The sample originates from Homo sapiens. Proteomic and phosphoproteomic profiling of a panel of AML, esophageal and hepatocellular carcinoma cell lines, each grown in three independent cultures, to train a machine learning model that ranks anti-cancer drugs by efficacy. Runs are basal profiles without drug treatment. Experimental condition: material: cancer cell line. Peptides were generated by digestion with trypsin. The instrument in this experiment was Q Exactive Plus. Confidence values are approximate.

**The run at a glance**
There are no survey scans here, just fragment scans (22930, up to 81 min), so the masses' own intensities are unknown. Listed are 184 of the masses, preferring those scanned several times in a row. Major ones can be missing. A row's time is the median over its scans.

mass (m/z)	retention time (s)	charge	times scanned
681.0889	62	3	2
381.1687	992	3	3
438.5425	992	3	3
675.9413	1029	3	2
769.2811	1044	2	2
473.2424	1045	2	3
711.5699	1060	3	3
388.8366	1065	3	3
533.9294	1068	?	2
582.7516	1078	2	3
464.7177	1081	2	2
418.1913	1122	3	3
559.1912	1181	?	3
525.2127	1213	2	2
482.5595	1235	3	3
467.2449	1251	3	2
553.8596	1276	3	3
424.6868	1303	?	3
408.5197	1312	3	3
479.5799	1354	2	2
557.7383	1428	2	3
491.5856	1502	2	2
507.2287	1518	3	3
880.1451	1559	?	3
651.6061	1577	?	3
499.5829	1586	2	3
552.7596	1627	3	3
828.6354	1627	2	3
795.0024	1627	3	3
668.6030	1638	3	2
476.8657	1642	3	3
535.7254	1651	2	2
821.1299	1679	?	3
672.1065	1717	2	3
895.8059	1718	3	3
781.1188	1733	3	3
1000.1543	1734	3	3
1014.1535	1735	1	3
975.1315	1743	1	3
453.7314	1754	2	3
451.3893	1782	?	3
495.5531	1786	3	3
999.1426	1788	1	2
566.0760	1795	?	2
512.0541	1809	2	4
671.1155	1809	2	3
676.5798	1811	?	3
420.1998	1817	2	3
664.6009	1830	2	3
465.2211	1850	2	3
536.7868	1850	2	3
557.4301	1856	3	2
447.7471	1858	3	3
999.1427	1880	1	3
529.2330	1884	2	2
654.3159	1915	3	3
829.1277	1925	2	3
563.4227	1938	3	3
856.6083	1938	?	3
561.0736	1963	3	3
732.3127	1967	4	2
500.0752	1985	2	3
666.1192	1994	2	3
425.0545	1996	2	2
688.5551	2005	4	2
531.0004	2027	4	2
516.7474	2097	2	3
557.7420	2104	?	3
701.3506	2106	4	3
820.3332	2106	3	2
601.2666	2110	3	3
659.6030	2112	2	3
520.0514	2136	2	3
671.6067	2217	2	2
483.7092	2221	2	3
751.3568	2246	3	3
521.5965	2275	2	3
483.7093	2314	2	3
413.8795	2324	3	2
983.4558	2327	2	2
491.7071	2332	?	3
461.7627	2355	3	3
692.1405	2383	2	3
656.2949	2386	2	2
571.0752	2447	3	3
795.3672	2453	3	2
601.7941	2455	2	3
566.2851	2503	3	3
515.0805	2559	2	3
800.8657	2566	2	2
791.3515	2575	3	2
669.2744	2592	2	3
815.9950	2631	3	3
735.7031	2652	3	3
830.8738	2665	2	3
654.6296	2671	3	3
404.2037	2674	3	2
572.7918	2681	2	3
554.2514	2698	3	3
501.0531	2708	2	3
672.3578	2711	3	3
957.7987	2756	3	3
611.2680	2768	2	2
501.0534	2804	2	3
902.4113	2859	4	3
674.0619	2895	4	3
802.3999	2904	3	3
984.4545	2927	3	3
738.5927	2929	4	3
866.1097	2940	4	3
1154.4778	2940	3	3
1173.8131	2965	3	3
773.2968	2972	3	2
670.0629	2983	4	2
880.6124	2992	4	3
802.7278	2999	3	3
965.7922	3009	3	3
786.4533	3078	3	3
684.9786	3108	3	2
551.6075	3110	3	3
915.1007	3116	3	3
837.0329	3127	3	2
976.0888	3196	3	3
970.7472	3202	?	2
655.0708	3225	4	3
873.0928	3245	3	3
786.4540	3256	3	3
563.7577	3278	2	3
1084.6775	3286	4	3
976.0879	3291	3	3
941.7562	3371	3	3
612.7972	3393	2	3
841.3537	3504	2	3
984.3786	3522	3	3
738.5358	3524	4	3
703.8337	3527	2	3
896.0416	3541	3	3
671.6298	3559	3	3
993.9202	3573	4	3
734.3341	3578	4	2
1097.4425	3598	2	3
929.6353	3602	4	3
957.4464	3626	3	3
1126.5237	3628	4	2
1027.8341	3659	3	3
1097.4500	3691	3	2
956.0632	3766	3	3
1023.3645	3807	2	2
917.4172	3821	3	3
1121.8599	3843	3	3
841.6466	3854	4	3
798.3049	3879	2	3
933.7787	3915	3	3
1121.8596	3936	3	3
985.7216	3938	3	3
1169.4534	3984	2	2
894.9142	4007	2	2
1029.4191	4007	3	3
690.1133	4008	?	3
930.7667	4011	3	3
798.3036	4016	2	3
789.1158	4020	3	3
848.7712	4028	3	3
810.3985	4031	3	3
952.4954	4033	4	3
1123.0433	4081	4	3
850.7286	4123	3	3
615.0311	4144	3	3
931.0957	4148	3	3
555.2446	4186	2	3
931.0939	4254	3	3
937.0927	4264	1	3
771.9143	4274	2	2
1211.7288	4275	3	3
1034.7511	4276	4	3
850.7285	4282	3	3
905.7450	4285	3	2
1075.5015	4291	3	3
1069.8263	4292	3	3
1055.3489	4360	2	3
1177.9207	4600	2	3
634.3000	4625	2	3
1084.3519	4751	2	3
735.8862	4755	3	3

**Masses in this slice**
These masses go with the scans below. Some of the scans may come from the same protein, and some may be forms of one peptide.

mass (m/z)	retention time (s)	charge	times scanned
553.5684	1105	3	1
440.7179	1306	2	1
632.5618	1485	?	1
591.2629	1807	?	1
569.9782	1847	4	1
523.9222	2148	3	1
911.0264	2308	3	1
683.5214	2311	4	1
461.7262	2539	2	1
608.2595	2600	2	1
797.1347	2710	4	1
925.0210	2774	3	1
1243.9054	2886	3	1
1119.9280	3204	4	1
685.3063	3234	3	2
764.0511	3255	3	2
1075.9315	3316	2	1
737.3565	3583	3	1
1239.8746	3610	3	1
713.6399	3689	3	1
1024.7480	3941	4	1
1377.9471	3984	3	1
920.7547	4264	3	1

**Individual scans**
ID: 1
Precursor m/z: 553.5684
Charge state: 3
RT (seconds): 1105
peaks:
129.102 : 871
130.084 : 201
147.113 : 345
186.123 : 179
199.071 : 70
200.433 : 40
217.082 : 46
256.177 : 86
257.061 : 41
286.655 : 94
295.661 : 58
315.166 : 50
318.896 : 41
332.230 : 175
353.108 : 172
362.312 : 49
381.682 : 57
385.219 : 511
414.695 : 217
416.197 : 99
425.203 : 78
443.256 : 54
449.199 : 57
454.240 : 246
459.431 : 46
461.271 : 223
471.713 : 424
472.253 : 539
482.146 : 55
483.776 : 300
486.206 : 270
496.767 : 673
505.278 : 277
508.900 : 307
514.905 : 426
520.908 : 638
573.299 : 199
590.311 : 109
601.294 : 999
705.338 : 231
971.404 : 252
Leading candidate: RVESEES[Phospho]GDEEGKK
ID confidence: secure
Source protein: Protein phosphatase 1 regulatory subunit 7 (PPP1R7, Q15435)
Peak labels:
601.294,b5
129.102,y1-H2O
520.908,prec-H3PO4^3+
472.253,b4
385.219,b3
147.113,y1
486.206,b9-H3PO4^2+
971.404,b9-H3PO4
454.240,b4-H2O
705.338,y6
461.271,y4
130.084,y1-NH3
573.299,a5
186.123,internal-GK
332.230,y3
590.311,y5
416.197,y8-H3PO4^2+
286.655,y5-H2O^2+
256.177,b2
199.071,internal-ES-H2O
295.661,y5^2+
381.682,y7^2+
315.166,internal-EGK
217.082,internal-ES

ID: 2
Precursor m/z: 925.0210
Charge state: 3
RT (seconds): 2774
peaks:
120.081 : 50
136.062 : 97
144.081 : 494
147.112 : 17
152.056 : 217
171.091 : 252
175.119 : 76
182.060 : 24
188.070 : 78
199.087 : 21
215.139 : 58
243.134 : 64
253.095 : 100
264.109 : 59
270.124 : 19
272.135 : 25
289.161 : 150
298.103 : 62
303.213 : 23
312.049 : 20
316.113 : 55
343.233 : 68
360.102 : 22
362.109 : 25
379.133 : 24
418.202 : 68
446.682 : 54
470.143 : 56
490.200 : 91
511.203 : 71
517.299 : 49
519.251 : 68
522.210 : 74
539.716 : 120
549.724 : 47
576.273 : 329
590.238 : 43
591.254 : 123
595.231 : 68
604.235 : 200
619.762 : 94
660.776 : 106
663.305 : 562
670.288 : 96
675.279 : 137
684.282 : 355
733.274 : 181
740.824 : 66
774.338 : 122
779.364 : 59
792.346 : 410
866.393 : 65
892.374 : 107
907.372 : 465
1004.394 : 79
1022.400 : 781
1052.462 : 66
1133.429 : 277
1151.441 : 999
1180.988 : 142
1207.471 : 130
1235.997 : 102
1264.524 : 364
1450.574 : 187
Leading candidate: not identified

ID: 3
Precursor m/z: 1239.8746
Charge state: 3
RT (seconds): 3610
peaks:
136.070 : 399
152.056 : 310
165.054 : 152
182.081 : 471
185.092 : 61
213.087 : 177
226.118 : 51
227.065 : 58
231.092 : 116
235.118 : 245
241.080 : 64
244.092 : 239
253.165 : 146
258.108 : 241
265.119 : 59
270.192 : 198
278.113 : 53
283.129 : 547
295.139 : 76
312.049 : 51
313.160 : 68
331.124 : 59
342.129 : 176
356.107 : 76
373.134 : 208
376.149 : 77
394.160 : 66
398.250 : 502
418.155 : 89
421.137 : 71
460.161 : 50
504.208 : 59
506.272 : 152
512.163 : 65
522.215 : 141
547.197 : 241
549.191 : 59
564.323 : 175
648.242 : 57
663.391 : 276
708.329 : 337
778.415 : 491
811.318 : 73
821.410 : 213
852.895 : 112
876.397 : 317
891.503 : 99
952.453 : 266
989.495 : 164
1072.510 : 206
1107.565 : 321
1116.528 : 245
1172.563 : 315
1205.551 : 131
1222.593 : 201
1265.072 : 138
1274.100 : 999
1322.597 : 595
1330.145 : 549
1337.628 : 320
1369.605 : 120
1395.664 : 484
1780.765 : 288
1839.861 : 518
Leading candidate: IRQPS[Phospho]VDLTDDDQTSSVPHSAISDIMSSDQETY
ID confidence: probable
Source protein: Centrosomal protein of 170 kDa (CEP170, Q5SW79)
Peak labels:
1274.100,b24-H3PO4^2+
283.129,y2
1839.861,b17-H3PO4
398.250,b3
778.415,b7-H3PO4
182.081,y1
1337.628,b12-H3PO4
876.397,b7
1780.765,y16
663.391,b6-H3PO4
235.118,internal-PH
1116.528,b21-H3PO4^2+
258.108,internal-QE
244.092,internal-DQ
373.134,internal-DQE
1072.510,b9-H2O
270.192,b2
564.323,b5-H3PO4
506.272,internal-PHSAI
253.165,b2-NH3
522.215,y4-H2O
1205.551,b10
891.503,b8-H3PO4
418.155,internal-SSDQ
421.137,internal-MSSD
394.160,y3-H2O
265.119,y2-H2O
331.124,internal-SDQ
226.118,internal-QP

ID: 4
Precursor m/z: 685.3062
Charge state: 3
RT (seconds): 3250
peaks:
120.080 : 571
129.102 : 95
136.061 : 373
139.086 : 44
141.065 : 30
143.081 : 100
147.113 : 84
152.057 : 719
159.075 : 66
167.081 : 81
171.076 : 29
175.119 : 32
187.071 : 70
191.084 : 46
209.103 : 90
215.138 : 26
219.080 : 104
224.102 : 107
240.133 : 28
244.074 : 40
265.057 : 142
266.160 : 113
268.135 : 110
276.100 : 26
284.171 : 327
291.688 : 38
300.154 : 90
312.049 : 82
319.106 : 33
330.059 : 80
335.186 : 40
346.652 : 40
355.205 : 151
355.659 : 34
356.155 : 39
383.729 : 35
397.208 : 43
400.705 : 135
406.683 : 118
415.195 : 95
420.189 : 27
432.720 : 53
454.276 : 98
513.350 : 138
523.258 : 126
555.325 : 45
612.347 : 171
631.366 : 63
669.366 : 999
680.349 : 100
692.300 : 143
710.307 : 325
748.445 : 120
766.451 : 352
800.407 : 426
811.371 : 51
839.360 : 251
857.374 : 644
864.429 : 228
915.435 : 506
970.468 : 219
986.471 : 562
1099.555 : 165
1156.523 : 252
Leading candidate: unidentified

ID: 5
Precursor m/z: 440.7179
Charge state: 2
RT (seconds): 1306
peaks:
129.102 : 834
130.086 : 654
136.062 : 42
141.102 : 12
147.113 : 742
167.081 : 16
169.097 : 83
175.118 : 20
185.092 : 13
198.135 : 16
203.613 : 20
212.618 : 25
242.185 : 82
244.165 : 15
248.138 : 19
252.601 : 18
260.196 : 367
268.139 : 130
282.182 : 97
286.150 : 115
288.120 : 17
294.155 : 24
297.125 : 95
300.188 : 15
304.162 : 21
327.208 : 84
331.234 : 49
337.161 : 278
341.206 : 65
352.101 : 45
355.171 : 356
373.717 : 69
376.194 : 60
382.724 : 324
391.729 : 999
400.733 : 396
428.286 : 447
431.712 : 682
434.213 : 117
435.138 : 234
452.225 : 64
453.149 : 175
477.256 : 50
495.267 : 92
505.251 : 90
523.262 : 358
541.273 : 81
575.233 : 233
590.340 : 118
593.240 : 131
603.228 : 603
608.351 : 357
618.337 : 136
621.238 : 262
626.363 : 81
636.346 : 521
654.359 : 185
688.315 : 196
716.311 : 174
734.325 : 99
Leading candidate: ERS[Phospho]PALK
ID confidence: secure
Source protein: Thyroid hormone receptor-associated protein 3 (THRAP3, Q9Y2W1)
Peak labels:
391.729,prec-H3PO4^2+
129.102,y1-H2O
147.113,y1
431.712,prec-H2O^2+
130.086,y1-NH3
603.228,b5-H2O
636.346,b6-H3PO4
428.286,y4
260.196,y2
523.262,b5-H3PO4
355.171,b3-H3PO4
621.238,b5
435.138,b3-H2O
453.149,b3
716.311,b6-H2O
593.240,a5
268.139,b2-H2O
286.150,b2
734.325,b6
282.182,internal-PAL
327.208,y6-H3PO4^2+
169.097,internal-PA
242.185,y2-H2O
452.225,b4-H3PO4
376.194,y6^2+
331.234,y3
141.102,internal-PA-CO

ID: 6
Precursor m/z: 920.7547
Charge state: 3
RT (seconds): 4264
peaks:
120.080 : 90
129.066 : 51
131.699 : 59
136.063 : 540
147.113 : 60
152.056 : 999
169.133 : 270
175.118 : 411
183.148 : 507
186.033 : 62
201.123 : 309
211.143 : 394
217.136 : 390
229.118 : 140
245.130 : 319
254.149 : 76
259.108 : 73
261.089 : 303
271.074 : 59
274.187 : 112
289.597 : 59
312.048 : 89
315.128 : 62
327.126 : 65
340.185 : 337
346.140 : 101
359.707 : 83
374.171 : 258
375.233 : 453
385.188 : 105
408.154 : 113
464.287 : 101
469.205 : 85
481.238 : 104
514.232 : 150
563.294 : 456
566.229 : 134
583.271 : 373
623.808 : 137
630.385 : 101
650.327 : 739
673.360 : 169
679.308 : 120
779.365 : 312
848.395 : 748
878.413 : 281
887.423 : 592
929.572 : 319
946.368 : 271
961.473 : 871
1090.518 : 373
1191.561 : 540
Leading candidate: IMEFSAPLPLENETEIS[Phospho]ESGMTVR
ID confidence: secure
Source protein: Centrosomal protein of 170 kDa (CEP170, Q5SW79)
Peak labels:
961.473,y9-H3PO4
848.395,y8-H3PO4
650.327,y6
887.423,y16-H3PO4^2+
1191.561,y11-H3PO4
183.148,internal-PL-CO
563.294,y5
375.233,y3
175.118,y1
211.143,internal-PL
217.136,a2
1090.518,y10-H3PO4
583.271,internal-PLENE
340.185,internal-PLE
245.130,b2
779.365,y7
201.123,internal-TV
261.089,internal-ME
946.368,y8
374.171,b3
679.308,b6
408.154,internal-MEF
274.187,y2
481.238,y9-H3PO4^2+
120.080,immonium F

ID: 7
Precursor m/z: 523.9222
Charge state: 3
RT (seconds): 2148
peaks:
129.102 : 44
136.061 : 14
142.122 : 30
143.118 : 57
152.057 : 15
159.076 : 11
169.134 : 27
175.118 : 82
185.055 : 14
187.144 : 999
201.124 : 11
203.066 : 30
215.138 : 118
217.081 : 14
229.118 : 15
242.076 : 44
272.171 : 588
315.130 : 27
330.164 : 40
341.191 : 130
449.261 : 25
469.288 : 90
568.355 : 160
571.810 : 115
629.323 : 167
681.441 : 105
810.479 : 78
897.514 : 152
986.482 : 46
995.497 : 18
Leading candidate: TLDSGTSEIVKS[Phospho]PR
ID confidence: secure
Source protein: ESF1 homolog (ESF1, Q9H501)
Peak labels:
187.144,a2
272.171,y2
629.323,y12-H3PO4^2+
568.355,y5-H3PO4
897.514,y8-H3PO4
341.191,y3-H3PO4
215.138,b2
571.810,y11-H3PO4^2+
681.441,y6-H3PO4
469.288,y4-H3PO4
175.118,y1
810.479,y7-H3PO4
330.164,b3
203.066,internal-DS
449.261,y8-H3PO4^2+
995.497,y8
229.118,internal-LD
217.081,internal-SE
185.055,internal-DS-H2O
201.124,internal-LD-CO
159.076,internal-GT

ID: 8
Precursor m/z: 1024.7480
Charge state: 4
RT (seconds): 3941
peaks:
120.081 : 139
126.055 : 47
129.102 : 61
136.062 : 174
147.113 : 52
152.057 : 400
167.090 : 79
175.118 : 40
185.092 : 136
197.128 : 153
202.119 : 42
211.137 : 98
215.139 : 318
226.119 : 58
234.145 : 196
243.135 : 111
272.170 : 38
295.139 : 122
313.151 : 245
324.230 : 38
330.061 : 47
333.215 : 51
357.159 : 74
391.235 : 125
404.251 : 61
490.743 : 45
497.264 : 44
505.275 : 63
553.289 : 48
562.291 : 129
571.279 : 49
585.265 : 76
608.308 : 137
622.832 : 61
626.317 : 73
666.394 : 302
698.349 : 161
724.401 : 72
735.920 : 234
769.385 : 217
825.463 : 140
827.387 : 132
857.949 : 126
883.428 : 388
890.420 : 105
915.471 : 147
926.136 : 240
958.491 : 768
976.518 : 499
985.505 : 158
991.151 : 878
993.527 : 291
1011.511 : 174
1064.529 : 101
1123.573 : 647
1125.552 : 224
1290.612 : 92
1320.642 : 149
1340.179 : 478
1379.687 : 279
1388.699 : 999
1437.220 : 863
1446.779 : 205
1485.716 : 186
Leading candidate: ELPSQASGGLANPPPVNLEDS[Phospho]LDEDLIRNPASSVEAVSK
ID confidence: probable
Source protein: Ubinuclein-1 (UBN1, Q9NPG3)
Peak labels:
1388.699,y26-H3PO4^2+
991.151,y27^3+
1437.220,y27-H3PO4^2+
1340.179,y25-H3PO4^2+
215.139,a2
313.151,internal-PSQ
735.920,y14^2+
1125.552,b12
234.145,y2
1011.511,b11
197.128,internal-PV
915.471,y17^2+
608.308,b6-H2O
185.092,internal-PS
827.387,b9
857.949,y16^2+
391.235,internal-PPPV
295.139,internal-PSQ-H2O
243.135,b2
626.317,b6
505.275,internal-PPPVN
404.251,y4
622.832,y12^2+
129.102,y1-H2O
147.113,y1
333.215,y3

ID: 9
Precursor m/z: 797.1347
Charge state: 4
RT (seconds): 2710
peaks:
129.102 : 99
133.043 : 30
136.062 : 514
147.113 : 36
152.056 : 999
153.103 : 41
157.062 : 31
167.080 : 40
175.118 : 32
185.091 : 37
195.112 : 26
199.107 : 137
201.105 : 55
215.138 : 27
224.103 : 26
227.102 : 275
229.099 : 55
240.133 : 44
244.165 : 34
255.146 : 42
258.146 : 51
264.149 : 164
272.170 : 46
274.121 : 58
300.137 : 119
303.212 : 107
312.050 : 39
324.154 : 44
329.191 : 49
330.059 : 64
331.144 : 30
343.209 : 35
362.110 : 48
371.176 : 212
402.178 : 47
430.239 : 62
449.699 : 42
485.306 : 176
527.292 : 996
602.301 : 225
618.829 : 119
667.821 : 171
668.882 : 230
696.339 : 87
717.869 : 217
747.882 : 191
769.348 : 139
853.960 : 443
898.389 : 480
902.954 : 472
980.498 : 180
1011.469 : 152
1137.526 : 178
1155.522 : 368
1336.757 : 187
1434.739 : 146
Leading candidate: ARGPEEEEIGSPEPMAAPASASQKLS[Phospho]PLQK
ID confidence: favoured
Close rivals: ARGPEEEEIGSPEPMAAPAS[Phospho]ASQKLSPLQK (outside chance); ARGPEEEEIGSPEPMAAPASAS[Phospho]QKLSPLQK (outside chance)
Too few site-determining ions to place the modification firmly.
Source protein: Kinesin-like protein KIF22 (KIF22, Q14807)
Peak labels (best match):
898.389,b8
902.954,y17^2+
853.960,y17-H3PO4^2+
1155.522,b11
668.882,y13-H3PO4^2+
602.301,y17^3+
717.869,y13^2+
371.176,internal-PMAA
1336.757,y13-H3PO4
1137.526,b11-H2O
485.306,y4
1011.469,b9
1434.739,y13
769.348,b7
300.137,internal-PMA
129.102,y1-H2O
274.121,internal-MAA
258.146,y2-NH3
324.154,internal-PEP
240.133,internal-AAP
449.699,b8^2+
147.113,y1

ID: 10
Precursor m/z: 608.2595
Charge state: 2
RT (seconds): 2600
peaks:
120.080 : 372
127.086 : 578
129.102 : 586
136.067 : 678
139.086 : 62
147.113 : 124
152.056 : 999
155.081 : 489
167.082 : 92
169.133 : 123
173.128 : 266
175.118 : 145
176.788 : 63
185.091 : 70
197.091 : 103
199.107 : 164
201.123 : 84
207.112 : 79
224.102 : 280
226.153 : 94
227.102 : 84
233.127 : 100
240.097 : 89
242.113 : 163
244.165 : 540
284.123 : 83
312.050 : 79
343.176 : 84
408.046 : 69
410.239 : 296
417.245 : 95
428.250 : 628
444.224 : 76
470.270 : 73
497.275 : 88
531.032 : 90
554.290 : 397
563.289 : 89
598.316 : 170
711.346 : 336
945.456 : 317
Leading candidate: GPSFMTS[Phospho]PSPK
ID confidence: probable
Close rivals: GPSFMT[Phospho]SPSPK (outside chance)
Too few site-determining ions to place the modification firmly.
Source protein: Claspin (CLSPN, Q9HAW4)
Peak labels (best match):
428.250,y4
129.102,y1-H2O
127.086,a2
244.165,y2
155.081,b2
120.080,immonium F
410.239,y4-H2O
224.102,b3-H2O
598.316,y6-H3PO4
242.113,b3
147.113,y1
226.153,y2-H2O
497.275,y5-H3PO4

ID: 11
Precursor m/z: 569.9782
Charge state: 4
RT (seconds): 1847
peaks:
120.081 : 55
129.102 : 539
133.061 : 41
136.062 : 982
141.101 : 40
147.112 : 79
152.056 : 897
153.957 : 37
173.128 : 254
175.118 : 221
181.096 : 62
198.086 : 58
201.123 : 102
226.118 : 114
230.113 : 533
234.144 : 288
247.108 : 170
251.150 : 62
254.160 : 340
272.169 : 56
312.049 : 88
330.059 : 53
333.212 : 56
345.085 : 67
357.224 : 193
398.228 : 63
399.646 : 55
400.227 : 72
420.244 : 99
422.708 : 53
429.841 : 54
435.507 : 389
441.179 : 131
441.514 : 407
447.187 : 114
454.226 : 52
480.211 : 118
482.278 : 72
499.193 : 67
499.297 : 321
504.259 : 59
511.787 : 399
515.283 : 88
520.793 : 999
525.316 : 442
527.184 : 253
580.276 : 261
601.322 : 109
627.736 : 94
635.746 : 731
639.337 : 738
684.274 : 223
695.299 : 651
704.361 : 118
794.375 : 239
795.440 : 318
Leading candidate: EYDHMNGSRES[Phospho]PVDC[Carbamidomethyl]SVSK
ID confidence: favoured
Close rivals: EYDHMNGS[Phospho]RESPVDC[Carbamidomethyl]SVSK (outside chance)
Too few site-determining ions to place the modification firmly.
Source protein: Friend leukemia integration 1 transcription factor (FLI1, Q01543)
Peak labels (best match):
695.299,y6
129.102,y1-H2O
234.144,y2
580.276,y5
527.184,b4-H2O
794.375,y7
420.244,y4
147.112,y1
333.212,y3

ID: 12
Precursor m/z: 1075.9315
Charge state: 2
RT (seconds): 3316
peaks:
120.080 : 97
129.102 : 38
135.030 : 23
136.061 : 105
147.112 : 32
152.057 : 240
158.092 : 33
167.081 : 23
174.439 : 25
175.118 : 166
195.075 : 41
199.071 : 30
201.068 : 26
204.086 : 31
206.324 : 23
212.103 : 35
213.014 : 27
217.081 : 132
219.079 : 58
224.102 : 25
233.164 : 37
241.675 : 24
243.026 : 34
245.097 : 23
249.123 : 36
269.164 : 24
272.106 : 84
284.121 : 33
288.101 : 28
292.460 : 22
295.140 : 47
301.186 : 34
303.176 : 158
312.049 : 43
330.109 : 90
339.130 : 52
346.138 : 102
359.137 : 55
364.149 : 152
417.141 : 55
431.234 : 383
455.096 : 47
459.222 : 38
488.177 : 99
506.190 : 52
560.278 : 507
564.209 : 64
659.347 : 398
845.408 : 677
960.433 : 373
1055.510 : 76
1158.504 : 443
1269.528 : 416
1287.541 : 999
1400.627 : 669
Leading candidate: ASMSEFLES[Phospho]EDGEVEQQR
ID confidence: secure
Source protein: Polycomb protein SUZ12 (SUZ12, Q15022)
Peak labels:
1287.541,y11-H3PO4
845.408,y7
1400.627,y12-H3PO4
560.278,y4
1158.504,y10-H3PO4
659.347,y5
431.234,y3
960.433,y8
175.118,y1
303.176,y2
364.149,internal-SEF
217.081,internal-SE
346.138,internal-SEF-H2O
488.177,b5-H2O
120.080,immonium F
272.106,b3-H2O
219.079,internal-SM
359.137,b4-H2O
506.190,b5
158.092,y1-NH3
199.071,internal-SE-H2O
201.068,internal-SM-H2O

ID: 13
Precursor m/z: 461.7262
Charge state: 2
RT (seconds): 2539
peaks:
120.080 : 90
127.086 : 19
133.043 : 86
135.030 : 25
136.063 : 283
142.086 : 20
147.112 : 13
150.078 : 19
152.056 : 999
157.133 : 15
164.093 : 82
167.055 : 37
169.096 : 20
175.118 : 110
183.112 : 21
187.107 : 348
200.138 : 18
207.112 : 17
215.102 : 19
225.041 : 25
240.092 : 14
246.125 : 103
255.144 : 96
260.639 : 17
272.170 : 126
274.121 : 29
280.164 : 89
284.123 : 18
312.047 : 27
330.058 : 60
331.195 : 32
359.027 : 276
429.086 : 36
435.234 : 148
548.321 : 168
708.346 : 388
Leading candidate: DVC[Carbamidomethyl]LYPR
ID confidence: probable
Source protein: Asparagine--tRNA ligase, cytoplasmic (NARS1, O43776)
Peak labels:
708.346,y5
187.107,a2
548.321,y4
435.234,y3
272.170,y2
175.118,y1
255.144,y2-NH3
133.043,immonium C(cam)
215.102,b2

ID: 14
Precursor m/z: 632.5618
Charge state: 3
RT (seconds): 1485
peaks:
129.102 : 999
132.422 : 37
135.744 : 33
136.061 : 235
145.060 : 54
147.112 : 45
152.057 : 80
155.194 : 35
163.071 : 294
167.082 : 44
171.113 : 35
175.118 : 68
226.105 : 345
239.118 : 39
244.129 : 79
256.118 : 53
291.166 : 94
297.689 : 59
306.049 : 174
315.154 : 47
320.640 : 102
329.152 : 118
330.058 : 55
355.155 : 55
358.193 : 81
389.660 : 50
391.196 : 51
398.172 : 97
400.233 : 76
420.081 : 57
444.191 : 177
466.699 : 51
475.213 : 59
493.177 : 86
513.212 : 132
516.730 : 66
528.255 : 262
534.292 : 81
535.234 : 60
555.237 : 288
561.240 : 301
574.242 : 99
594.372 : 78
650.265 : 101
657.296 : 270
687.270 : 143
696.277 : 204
Leading candidate: KFDHESS[Phospho]PGT[Phospho]DEDKSG
ID confidence: uncertain
Close rivals: KFDHES[Phospho]SPGT[Phospho]DEDKSG (outside chance); KFDHES[Phospho]S[Phospho]PGTDEDKSG (outside chance)
Too few site-determining ions to place the modification firmly.
Source protein: Peptidyl-prolyl cis-trans isomerase G (PPIG, Q13427)
Peak labels (best match):
163.071,y2
657.296,b5
528.255,b4
444.191,y9-H3PO4^2+
329.152,b5^2+
320.640,b5-NH3^2+
650.265,y6
291.166,y3
493.177,y9^2+
535.234,y5
145.060,y2-H2O
256.118,b4-NH3^2+
391.196,b3

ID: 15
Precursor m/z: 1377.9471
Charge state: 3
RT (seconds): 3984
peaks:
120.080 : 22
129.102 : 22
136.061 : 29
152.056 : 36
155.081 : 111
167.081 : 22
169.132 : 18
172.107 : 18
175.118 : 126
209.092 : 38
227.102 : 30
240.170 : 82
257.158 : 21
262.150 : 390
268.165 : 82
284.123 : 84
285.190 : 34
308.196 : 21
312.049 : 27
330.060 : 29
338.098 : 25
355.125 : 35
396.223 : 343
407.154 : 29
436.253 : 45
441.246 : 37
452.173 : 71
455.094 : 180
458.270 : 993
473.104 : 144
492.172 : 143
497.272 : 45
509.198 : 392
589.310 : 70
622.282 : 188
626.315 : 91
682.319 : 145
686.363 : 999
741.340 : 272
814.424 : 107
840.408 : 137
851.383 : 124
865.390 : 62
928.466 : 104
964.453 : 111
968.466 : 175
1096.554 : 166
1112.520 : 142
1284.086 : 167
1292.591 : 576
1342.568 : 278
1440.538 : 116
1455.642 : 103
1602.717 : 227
Leading candidate: [Gln->pyro-Glu]-QNEPGLQTEDVQKPPLQMDNSVFLDDDS[Phospho]NQPMPVSR
ID confidence: probable
Source protein: UPF0688 protein C1orf174 (C1orf174, Q8IYL3)
Peak labels:
686.363,y6
458.270,y4
1292.591,y23-H3PO4^2+
509.198,b5
262.150,y2
396.223,internal-PGLQ
1342.568,y12-H3PO4
622.282,b6
682.319,internal-PPLQMD
492.172,b5-NH3
1112.520,y10-H3PO4
175.118,y1
851.383,b8
1440.538,y12
155.081,internal-PG
814.424,y7
928.466,y8
1455.642,y13-H3PO4
626.315,internal-PGLQTE
284.123,internal-EPG
268.165,internal-PGL
452.173,b4
589.310,y5
497.272,internal-PGLQT
436.253,internal-PPLQ
209.092,internal-EP-H2O
441.246,y4-NH3
355.125,b3
227.102,internal-EP
338.098,b3-NH3
120.080,immonium F
308.196,internal-PPL
257.158,internal-QK
172.107,y3-H2O^2+

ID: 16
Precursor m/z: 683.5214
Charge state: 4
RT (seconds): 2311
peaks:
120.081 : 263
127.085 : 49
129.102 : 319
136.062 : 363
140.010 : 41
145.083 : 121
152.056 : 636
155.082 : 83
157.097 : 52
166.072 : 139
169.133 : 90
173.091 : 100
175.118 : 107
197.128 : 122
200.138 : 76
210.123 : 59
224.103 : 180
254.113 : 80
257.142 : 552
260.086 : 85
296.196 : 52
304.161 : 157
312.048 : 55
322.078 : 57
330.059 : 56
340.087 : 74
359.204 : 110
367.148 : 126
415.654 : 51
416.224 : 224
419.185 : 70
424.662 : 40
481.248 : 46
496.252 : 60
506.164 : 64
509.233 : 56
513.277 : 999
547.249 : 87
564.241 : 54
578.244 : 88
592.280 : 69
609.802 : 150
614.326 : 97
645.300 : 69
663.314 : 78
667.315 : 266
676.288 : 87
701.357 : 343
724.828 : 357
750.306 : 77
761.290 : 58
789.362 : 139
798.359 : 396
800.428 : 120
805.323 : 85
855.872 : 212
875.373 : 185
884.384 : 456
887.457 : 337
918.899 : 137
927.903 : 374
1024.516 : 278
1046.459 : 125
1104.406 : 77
Leading candidate: ATS[Phospho]PS[Phospho]SSVSGDFDDGHHSVSTPGPSR
ID confidence: uncertain
Close rivals: ATS[Phospho]PSS[Phospho]SVSGDFDDGHHSVSTPGPSR (outside chance); AT[Phospho]S[Phospho]PSSSVSGDFDDGHHSVSTPGPSR (outside chance); ATS[Phospho]PSSS[Phospho]VSGDFDDGHHSVSTPGPSR (outside chance)
Too few site-determining ions to place the modification firmly.
Source protein: Protein polybromo-1 (PBRM1, Q86U86)
Peak labels (best match):
513.277,y5
257.142,y5^2+
884.384,y17^2+
798.359,y15^2+
927.903,y18^2+
724.828,y14^2+
701.357,y7
887.457,y9
1024.516,y10
667.315,y13^2+
120.081,immonium F
416.224,y4
855.872,y16^2+
875.373,y17-H2O^2+
609.802,y12^2+
789.362,y15-H2O^2+
918.899,y18-H2O^2+
800.428,y8
359.204,y3
175.118,y1
173.091,b2
614.326,y6
260.086,internal-SGD
155.082,b2-H2O
340.087,b3
506.164,b5-H3PO4
496.252,y5-NH3
322.078,b3-H2O

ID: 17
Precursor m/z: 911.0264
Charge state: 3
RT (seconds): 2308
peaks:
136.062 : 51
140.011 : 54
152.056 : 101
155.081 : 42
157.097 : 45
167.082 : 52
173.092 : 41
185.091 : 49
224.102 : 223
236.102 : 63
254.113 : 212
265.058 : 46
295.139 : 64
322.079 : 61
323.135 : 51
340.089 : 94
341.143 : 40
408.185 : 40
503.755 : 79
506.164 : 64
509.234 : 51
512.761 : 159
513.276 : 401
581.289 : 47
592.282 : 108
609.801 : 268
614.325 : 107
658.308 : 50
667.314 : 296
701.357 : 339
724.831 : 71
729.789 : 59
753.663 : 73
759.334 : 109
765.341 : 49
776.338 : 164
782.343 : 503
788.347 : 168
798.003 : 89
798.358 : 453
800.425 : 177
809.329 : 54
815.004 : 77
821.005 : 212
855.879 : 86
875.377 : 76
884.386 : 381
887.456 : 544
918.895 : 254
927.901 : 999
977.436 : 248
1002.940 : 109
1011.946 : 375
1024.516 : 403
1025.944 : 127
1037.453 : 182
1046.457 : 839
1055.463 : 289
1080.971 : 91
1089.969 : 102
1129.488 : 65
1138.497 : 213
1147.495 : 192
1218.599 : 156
Leading candidate: ATS[Phospho]PSSS[Phospho]VSGDFDDGHHSVSTPGPSR
ID confidence: probable
Close rivals: ATS[Phospho]PSS[Phospho]SVSGDFDDGHHSVSTPGPSR (outside chance)
Too few site-determining ions to place the modification firmly.
Source protein: Protein polybromo-1 (PBRM1, Q86U86)
Peak labels (best match):
927.901,y18^2+
887.456,y9
798.358,y15^2+
1024.516,y10
513.276,y5
884.386,y17^2+
1011.946,y20-H3PO4^2+
701.357,y7
667.314,y13^2+
1055.463,y21-H3PO4^2+
609.801,y12^2+
918.895,y18-H2O^2+
977.436,y19^2+
1147.495,y23-H3PO4^2+
800.425,y8
512.761,y10^2+
1218.599,y12
614.325,y6
340.089,b3
798.003,y23^3+
855.879,y16^2+
503.755,y10-H2O^2+
875.377,y17-H2O^2+
724.831,y14^2+
506.164,b5-H2O
322.079,b3-H2O
167.082,internal-PS-H2O
658.308,y13-H2O^2+
185.091,internal-PS
581.289,y11^2+
265.058,internal-S[Phospho]P
157.097,internal-PS-CO
155.081,b2-H2O
173.092,b2

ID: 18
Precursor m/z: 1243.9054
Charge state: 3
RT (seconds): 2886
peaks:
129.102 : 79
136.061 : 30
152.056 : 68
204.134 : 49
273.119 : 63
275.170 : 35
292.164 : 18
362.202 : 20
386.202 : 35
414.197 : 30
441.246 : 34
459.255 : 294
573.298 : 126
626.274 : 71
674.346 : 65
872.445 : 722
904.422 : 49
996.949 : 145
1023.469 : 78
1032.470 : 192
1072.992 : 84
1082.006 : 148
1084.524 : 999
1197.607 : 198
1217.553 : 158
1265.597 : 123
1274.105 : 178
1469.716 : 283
Leading candidate: KYTLENKEEGSLS[Phospho]DTEADAVSGQLPDPTTNPSAGK
ID confidence: outside chance
Close rivals: KYTLENKEEGS[Phospho]LSDTEADAVSGQLPDPTTNPSAGK (outside chance); KYT[Phospho]LENKEEGSLSDTEADAVSGQLPDPTTNPSAGK (outside chance); KYTLENKEEGSLSDT[Phospho]EADAVSGQLPDPTTNPSAGK (outside chance)
Too few site-determining ions to place the modification firmly.
Source protein: Leucine-rich repeat-containing protein 47 (LRRC47, Q8N1G4)
Peak labels (best match):
1084.524,y11
872.445,y9
459.255,y5
1469.716,y15
1197.607,y12
1032.470,b19-H3PO4^2+
1082.006,b20-H3PO4^2+
996.949,b18-H3PO4^2+
573.298,y6
129.102,y1-H2O
626.274,internal-PDPTTN
674.346,y7
273.119,internal-SGQ
204.134,y2
275.170,y3
386.202,internal-SGQL
441.246,y5-H2O
414.197,internal-PTTN
362.202,y4
292.164,b2

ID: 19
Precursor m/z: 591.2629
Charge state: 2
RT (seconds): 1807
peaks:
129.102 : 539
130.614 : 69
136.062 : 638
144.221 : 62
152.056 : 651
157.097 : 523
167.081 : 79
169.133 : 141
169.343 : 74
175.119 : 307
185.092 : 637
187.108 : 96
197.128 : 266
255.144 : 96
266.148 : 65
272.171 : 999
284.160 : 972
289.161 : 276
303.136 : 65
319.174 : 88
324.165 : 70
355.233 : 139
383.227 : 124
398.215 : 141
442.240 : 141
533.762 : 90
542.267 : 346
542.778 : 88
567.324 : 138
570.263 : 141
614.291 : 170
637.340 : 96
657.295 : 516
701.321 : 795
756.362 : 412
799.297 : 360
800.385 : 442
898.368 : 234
Leading candidate: SPVVSGDTS[Phospho]PR
ID confidence: probable
Close rivals: SPVVSGDT[Phospho]SPR (outside chance)
Too few site-determining ions to place the modification firmly.
Source protein: Microtubule-associated protein tau (MAPT, P10636)
Peak labels (best match):
272.171,y2
284.160,b3
701.321,y7-H3PO4
185.092,b2
157.097,a2
800.385,y8-H3PO4
799.297,y7
175.119,y1
197.128,internal-PV
898.368,y8
614.291,y6-H3PO4
442.240,y4-H3PO4
169.133,internal-PV-CO
355.233,a4
383.227,b4
255.144,y2-NH3
187.108,internal-VS
167.081,b2-H2O
266.148,b3-H2O

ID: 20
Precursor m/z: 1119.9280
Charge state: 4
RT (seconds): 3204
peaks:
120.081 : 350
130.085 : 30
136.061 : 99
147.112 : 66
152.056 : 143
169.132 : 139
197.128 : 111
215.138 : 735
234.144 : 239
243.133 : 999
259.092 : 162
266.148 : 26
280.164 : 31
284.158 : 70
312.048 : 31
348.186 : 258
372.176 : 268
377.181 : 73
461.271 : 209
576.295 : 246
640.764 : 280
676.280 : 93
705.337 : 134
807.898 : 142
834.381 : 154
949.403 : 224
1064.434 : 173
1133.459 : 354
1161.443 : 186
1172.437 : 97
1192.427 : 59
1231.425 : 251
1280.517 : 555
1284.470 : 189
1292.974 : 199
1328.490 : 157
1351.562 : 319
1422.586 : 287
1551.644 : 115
Leading candidate: IEEPVSMEMDNHMSDKDESC[Carbamidomethyl]YDNAEAAFS[Phospho]DDEEDLNSK
ID confidence: probable
Source protein: Integrator complex subunit 3 (INTS3, Q68E01)
Peak labels:
243.133,b2
215.138,a2
1280.517,y11-H3PO4
1133.459,y10-H3PO4
120.081,immonium F
1351.562,y12-H3PO4
1422.586,y13-H3PO4
640.764,y11-H3PO4^2+
372.176,b3
348.186,y3
1231.425,y10
576.295,y5
234.144,y2
949.403,y8
461.271,y4
1064.434,y9
259.092,internal-EE
834.381,y7
169.132,internal-PV-CO
705.337,y6
1551.644,y14-H3PO4
197.128,internal-PV
676.280,y12-H3PO4^2+
284.158,internal-PVS
147.112,y1
130.085,y1-NH3
266.148,internal-PVS-H2O

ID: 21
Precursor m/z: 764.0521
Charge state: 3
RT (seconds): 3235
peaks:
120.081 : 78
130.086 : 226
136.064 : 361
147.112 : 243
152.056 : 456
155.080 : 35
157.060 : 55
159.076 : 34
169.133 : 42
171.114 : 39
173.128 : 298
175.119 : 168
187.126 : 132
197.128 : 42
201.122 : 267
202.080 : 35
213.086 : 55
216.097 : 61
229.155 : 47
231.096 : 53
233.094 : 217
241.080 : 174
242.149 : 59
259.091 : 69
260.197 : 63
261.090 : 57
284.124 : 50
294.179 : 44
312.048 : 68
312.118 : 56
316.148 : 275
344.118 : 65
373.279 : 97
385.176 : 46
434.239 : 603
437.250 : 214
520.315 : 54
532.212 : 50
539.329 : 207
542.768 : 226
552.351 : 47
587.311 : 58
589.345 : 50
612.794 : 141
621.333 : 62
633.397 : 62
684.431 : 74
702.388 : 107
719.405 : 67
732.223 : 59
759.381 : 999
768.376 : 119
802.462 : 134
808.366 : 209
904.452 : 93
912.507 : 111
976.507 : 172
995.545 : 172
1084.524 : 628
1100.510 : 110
Leading candidate: no confident match

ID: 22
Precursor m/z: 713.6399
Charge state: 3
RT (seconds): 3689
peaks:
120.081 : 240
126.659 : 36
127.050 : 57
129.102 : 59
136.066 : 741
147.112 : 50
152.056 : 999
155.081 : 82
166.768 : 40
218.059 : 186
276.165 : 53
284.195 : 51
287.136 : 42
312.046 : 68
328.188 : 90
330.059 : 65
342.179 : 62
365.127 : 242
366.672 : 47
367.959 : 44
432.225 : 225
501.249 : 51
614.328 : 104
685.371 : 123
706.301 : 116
Leading candidate: C[Carbamidomethyl]GFPPFYSNTGQAIS[Phospho]PGMK
ID confidence: probable
Source protein: MAP kinase-activated protein kinase 3 (MAPKAPK3, Q16644)
Peak labels:
365.127,b3
120.081,immonium F
432.225,y4
218.059,b2
685.371,y7-H3PO4
706.301,b6
614.328,y6-H3PO4
342.179,internal-FPP
129.102,y1-H2O
501.249,y5-H3PO4
147.112,y1
287.136,internal-TGQ

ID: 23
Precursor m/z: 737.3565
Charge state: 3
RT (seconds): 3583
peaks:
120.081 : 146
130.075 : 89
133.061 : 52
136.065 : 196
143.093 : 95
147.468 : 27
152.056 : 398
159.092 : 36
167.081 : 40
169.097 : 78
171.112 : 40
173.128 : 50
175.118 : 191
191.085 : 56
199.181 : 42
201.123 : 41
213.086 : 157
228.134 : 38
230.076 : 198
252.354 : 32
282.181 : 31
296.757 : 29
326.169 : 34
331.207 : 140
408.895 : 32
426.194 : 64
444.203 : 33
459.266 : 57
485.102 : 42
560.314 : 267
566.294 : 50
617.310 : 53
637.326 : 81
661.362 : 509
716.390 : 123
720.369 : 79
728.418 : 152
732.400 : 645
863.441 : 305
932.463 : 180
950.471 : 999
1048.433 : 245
Leading candidate: AVGS[Phospho]PATATPDLVSMATTQGVR
ID confidence: uncertain
Close rivals: AVGSPATAT[Phospho]PDLVSMATTQGVR (outside chance); AVGSPAT[Phospho]ATPDLVSMATTQGVR (outside chance)
Too few site-determining ions to place the modification firmly.
Source protein: E1A-binding protein p400 (EP400, Q96L91)
Peak labels (best match):
950.471,y9
732.400,y7
661.362,y6
863.441,y8
560.314,y5
1048.433,b11
175.118,y1
932.463,y9-H2O
213.086,internal-PD
331.207,y3
637.326,b8-H3PO4
169.097,internal-PA
459.266,y4
566.294,b7-H3PO4
171.112,b2
228.134,b3
326.169,internal-PDL

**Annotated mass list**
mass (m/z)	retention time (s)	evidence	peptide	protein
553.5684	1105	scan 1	RVESEES[Phospho]GDEEGKK	PPP1R7
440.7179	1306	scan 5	ERS[Phospho]PALK	THRAP3
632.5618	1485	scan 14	KFDHESS[Phospho]PGT[Phospho]DEDKSG (site uncertain)	PPIG
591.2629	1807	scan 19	SPVVSGDTS[Phospho]PR (site uncertain)	MAPT
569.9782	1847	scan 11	EYDHMNGSRES[Phospho]PVDC[Carbamidomethyl]SVSK (site uncertain)	FLI1
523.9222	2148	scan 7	TLDSGTSEIVKS[Phospho]PR	ESF1
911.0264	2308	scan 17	ATS[Phospho]PSSS[Phospho]VSGDFDDGHHSVSTPGPSR (site uncertain)	PBRM1
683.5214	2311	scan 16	ATS[Phospho]PS[Phospho]SSVSGDFDDGHHSVSTPGPSR (site uncertain)	PBRM1
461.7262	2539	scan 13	DVC[Carbamidomethyl]LYPR	NARS1
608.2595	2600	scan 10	GPSFMTS[Phospho]PSPK (site uncertain)	CLSPN
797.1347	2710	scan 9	ARGPEEEEIGSPEPMAAPASASQKLS[Phospho]PLQK (site uncertain)	KIF22
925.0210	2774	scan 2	unassigned	-
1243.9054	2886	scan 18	KYTLENKEEGSLS[Phospho]DTEADAVSGQLPDPTTNPSAGK (site uncertain)	LRRC47
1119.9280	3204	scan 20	IEEPVSMEMDNHMSDKDESC[Carbamidomethyl]YDNAEAAFS[Phospho]DDEEDLNSK	INTS3
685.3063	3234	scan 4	unassigned	-
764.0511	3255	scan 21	unassigned	-
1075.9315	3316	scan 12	ASMSEFLES[Phospho]EDGEVEQQR	SUZ12
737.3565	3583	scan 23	AVGS[Phospho]PATATPDLVSMATTQGVR (site uncertain)	EP400
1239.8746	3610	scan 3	IRQPS[Phospho]VDLTDDDQTSSVPHSAISDIMSSDQETY	CEP170
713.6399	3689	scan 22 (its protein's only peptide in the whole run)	C[Carbamidomethyl]GFPPFYSNTGQAIS[Phospho]PGMK	MAPKAPK3 (rests on one peptide)
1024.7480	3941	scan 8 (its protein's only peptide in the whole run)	ELPSQASGGLANPPPVNLEDS[Phospho]LDEDLIRNPASSVEAVSK	UBN1 (rests on one peptide)
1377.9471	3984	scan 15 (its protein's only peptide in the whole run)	[Gln->pyro-Glu]-QNEPGLQTEDVQKPPLQMDNSVFLDDDS[Phospho]NQPMPVSR	C1orf174 (rests on one peptide)
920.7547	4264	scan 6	IMEFSAPLPLENETEIS[Phospho]ESGMTVR	CEP170

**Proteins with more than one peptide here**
- Scans 3 and 6: 2 peptides of Centrosomal protein of 170 kDa (CEP170, Q5SW79). These scans cover residues 603-626 and 1015-1047 of its 1584 residues.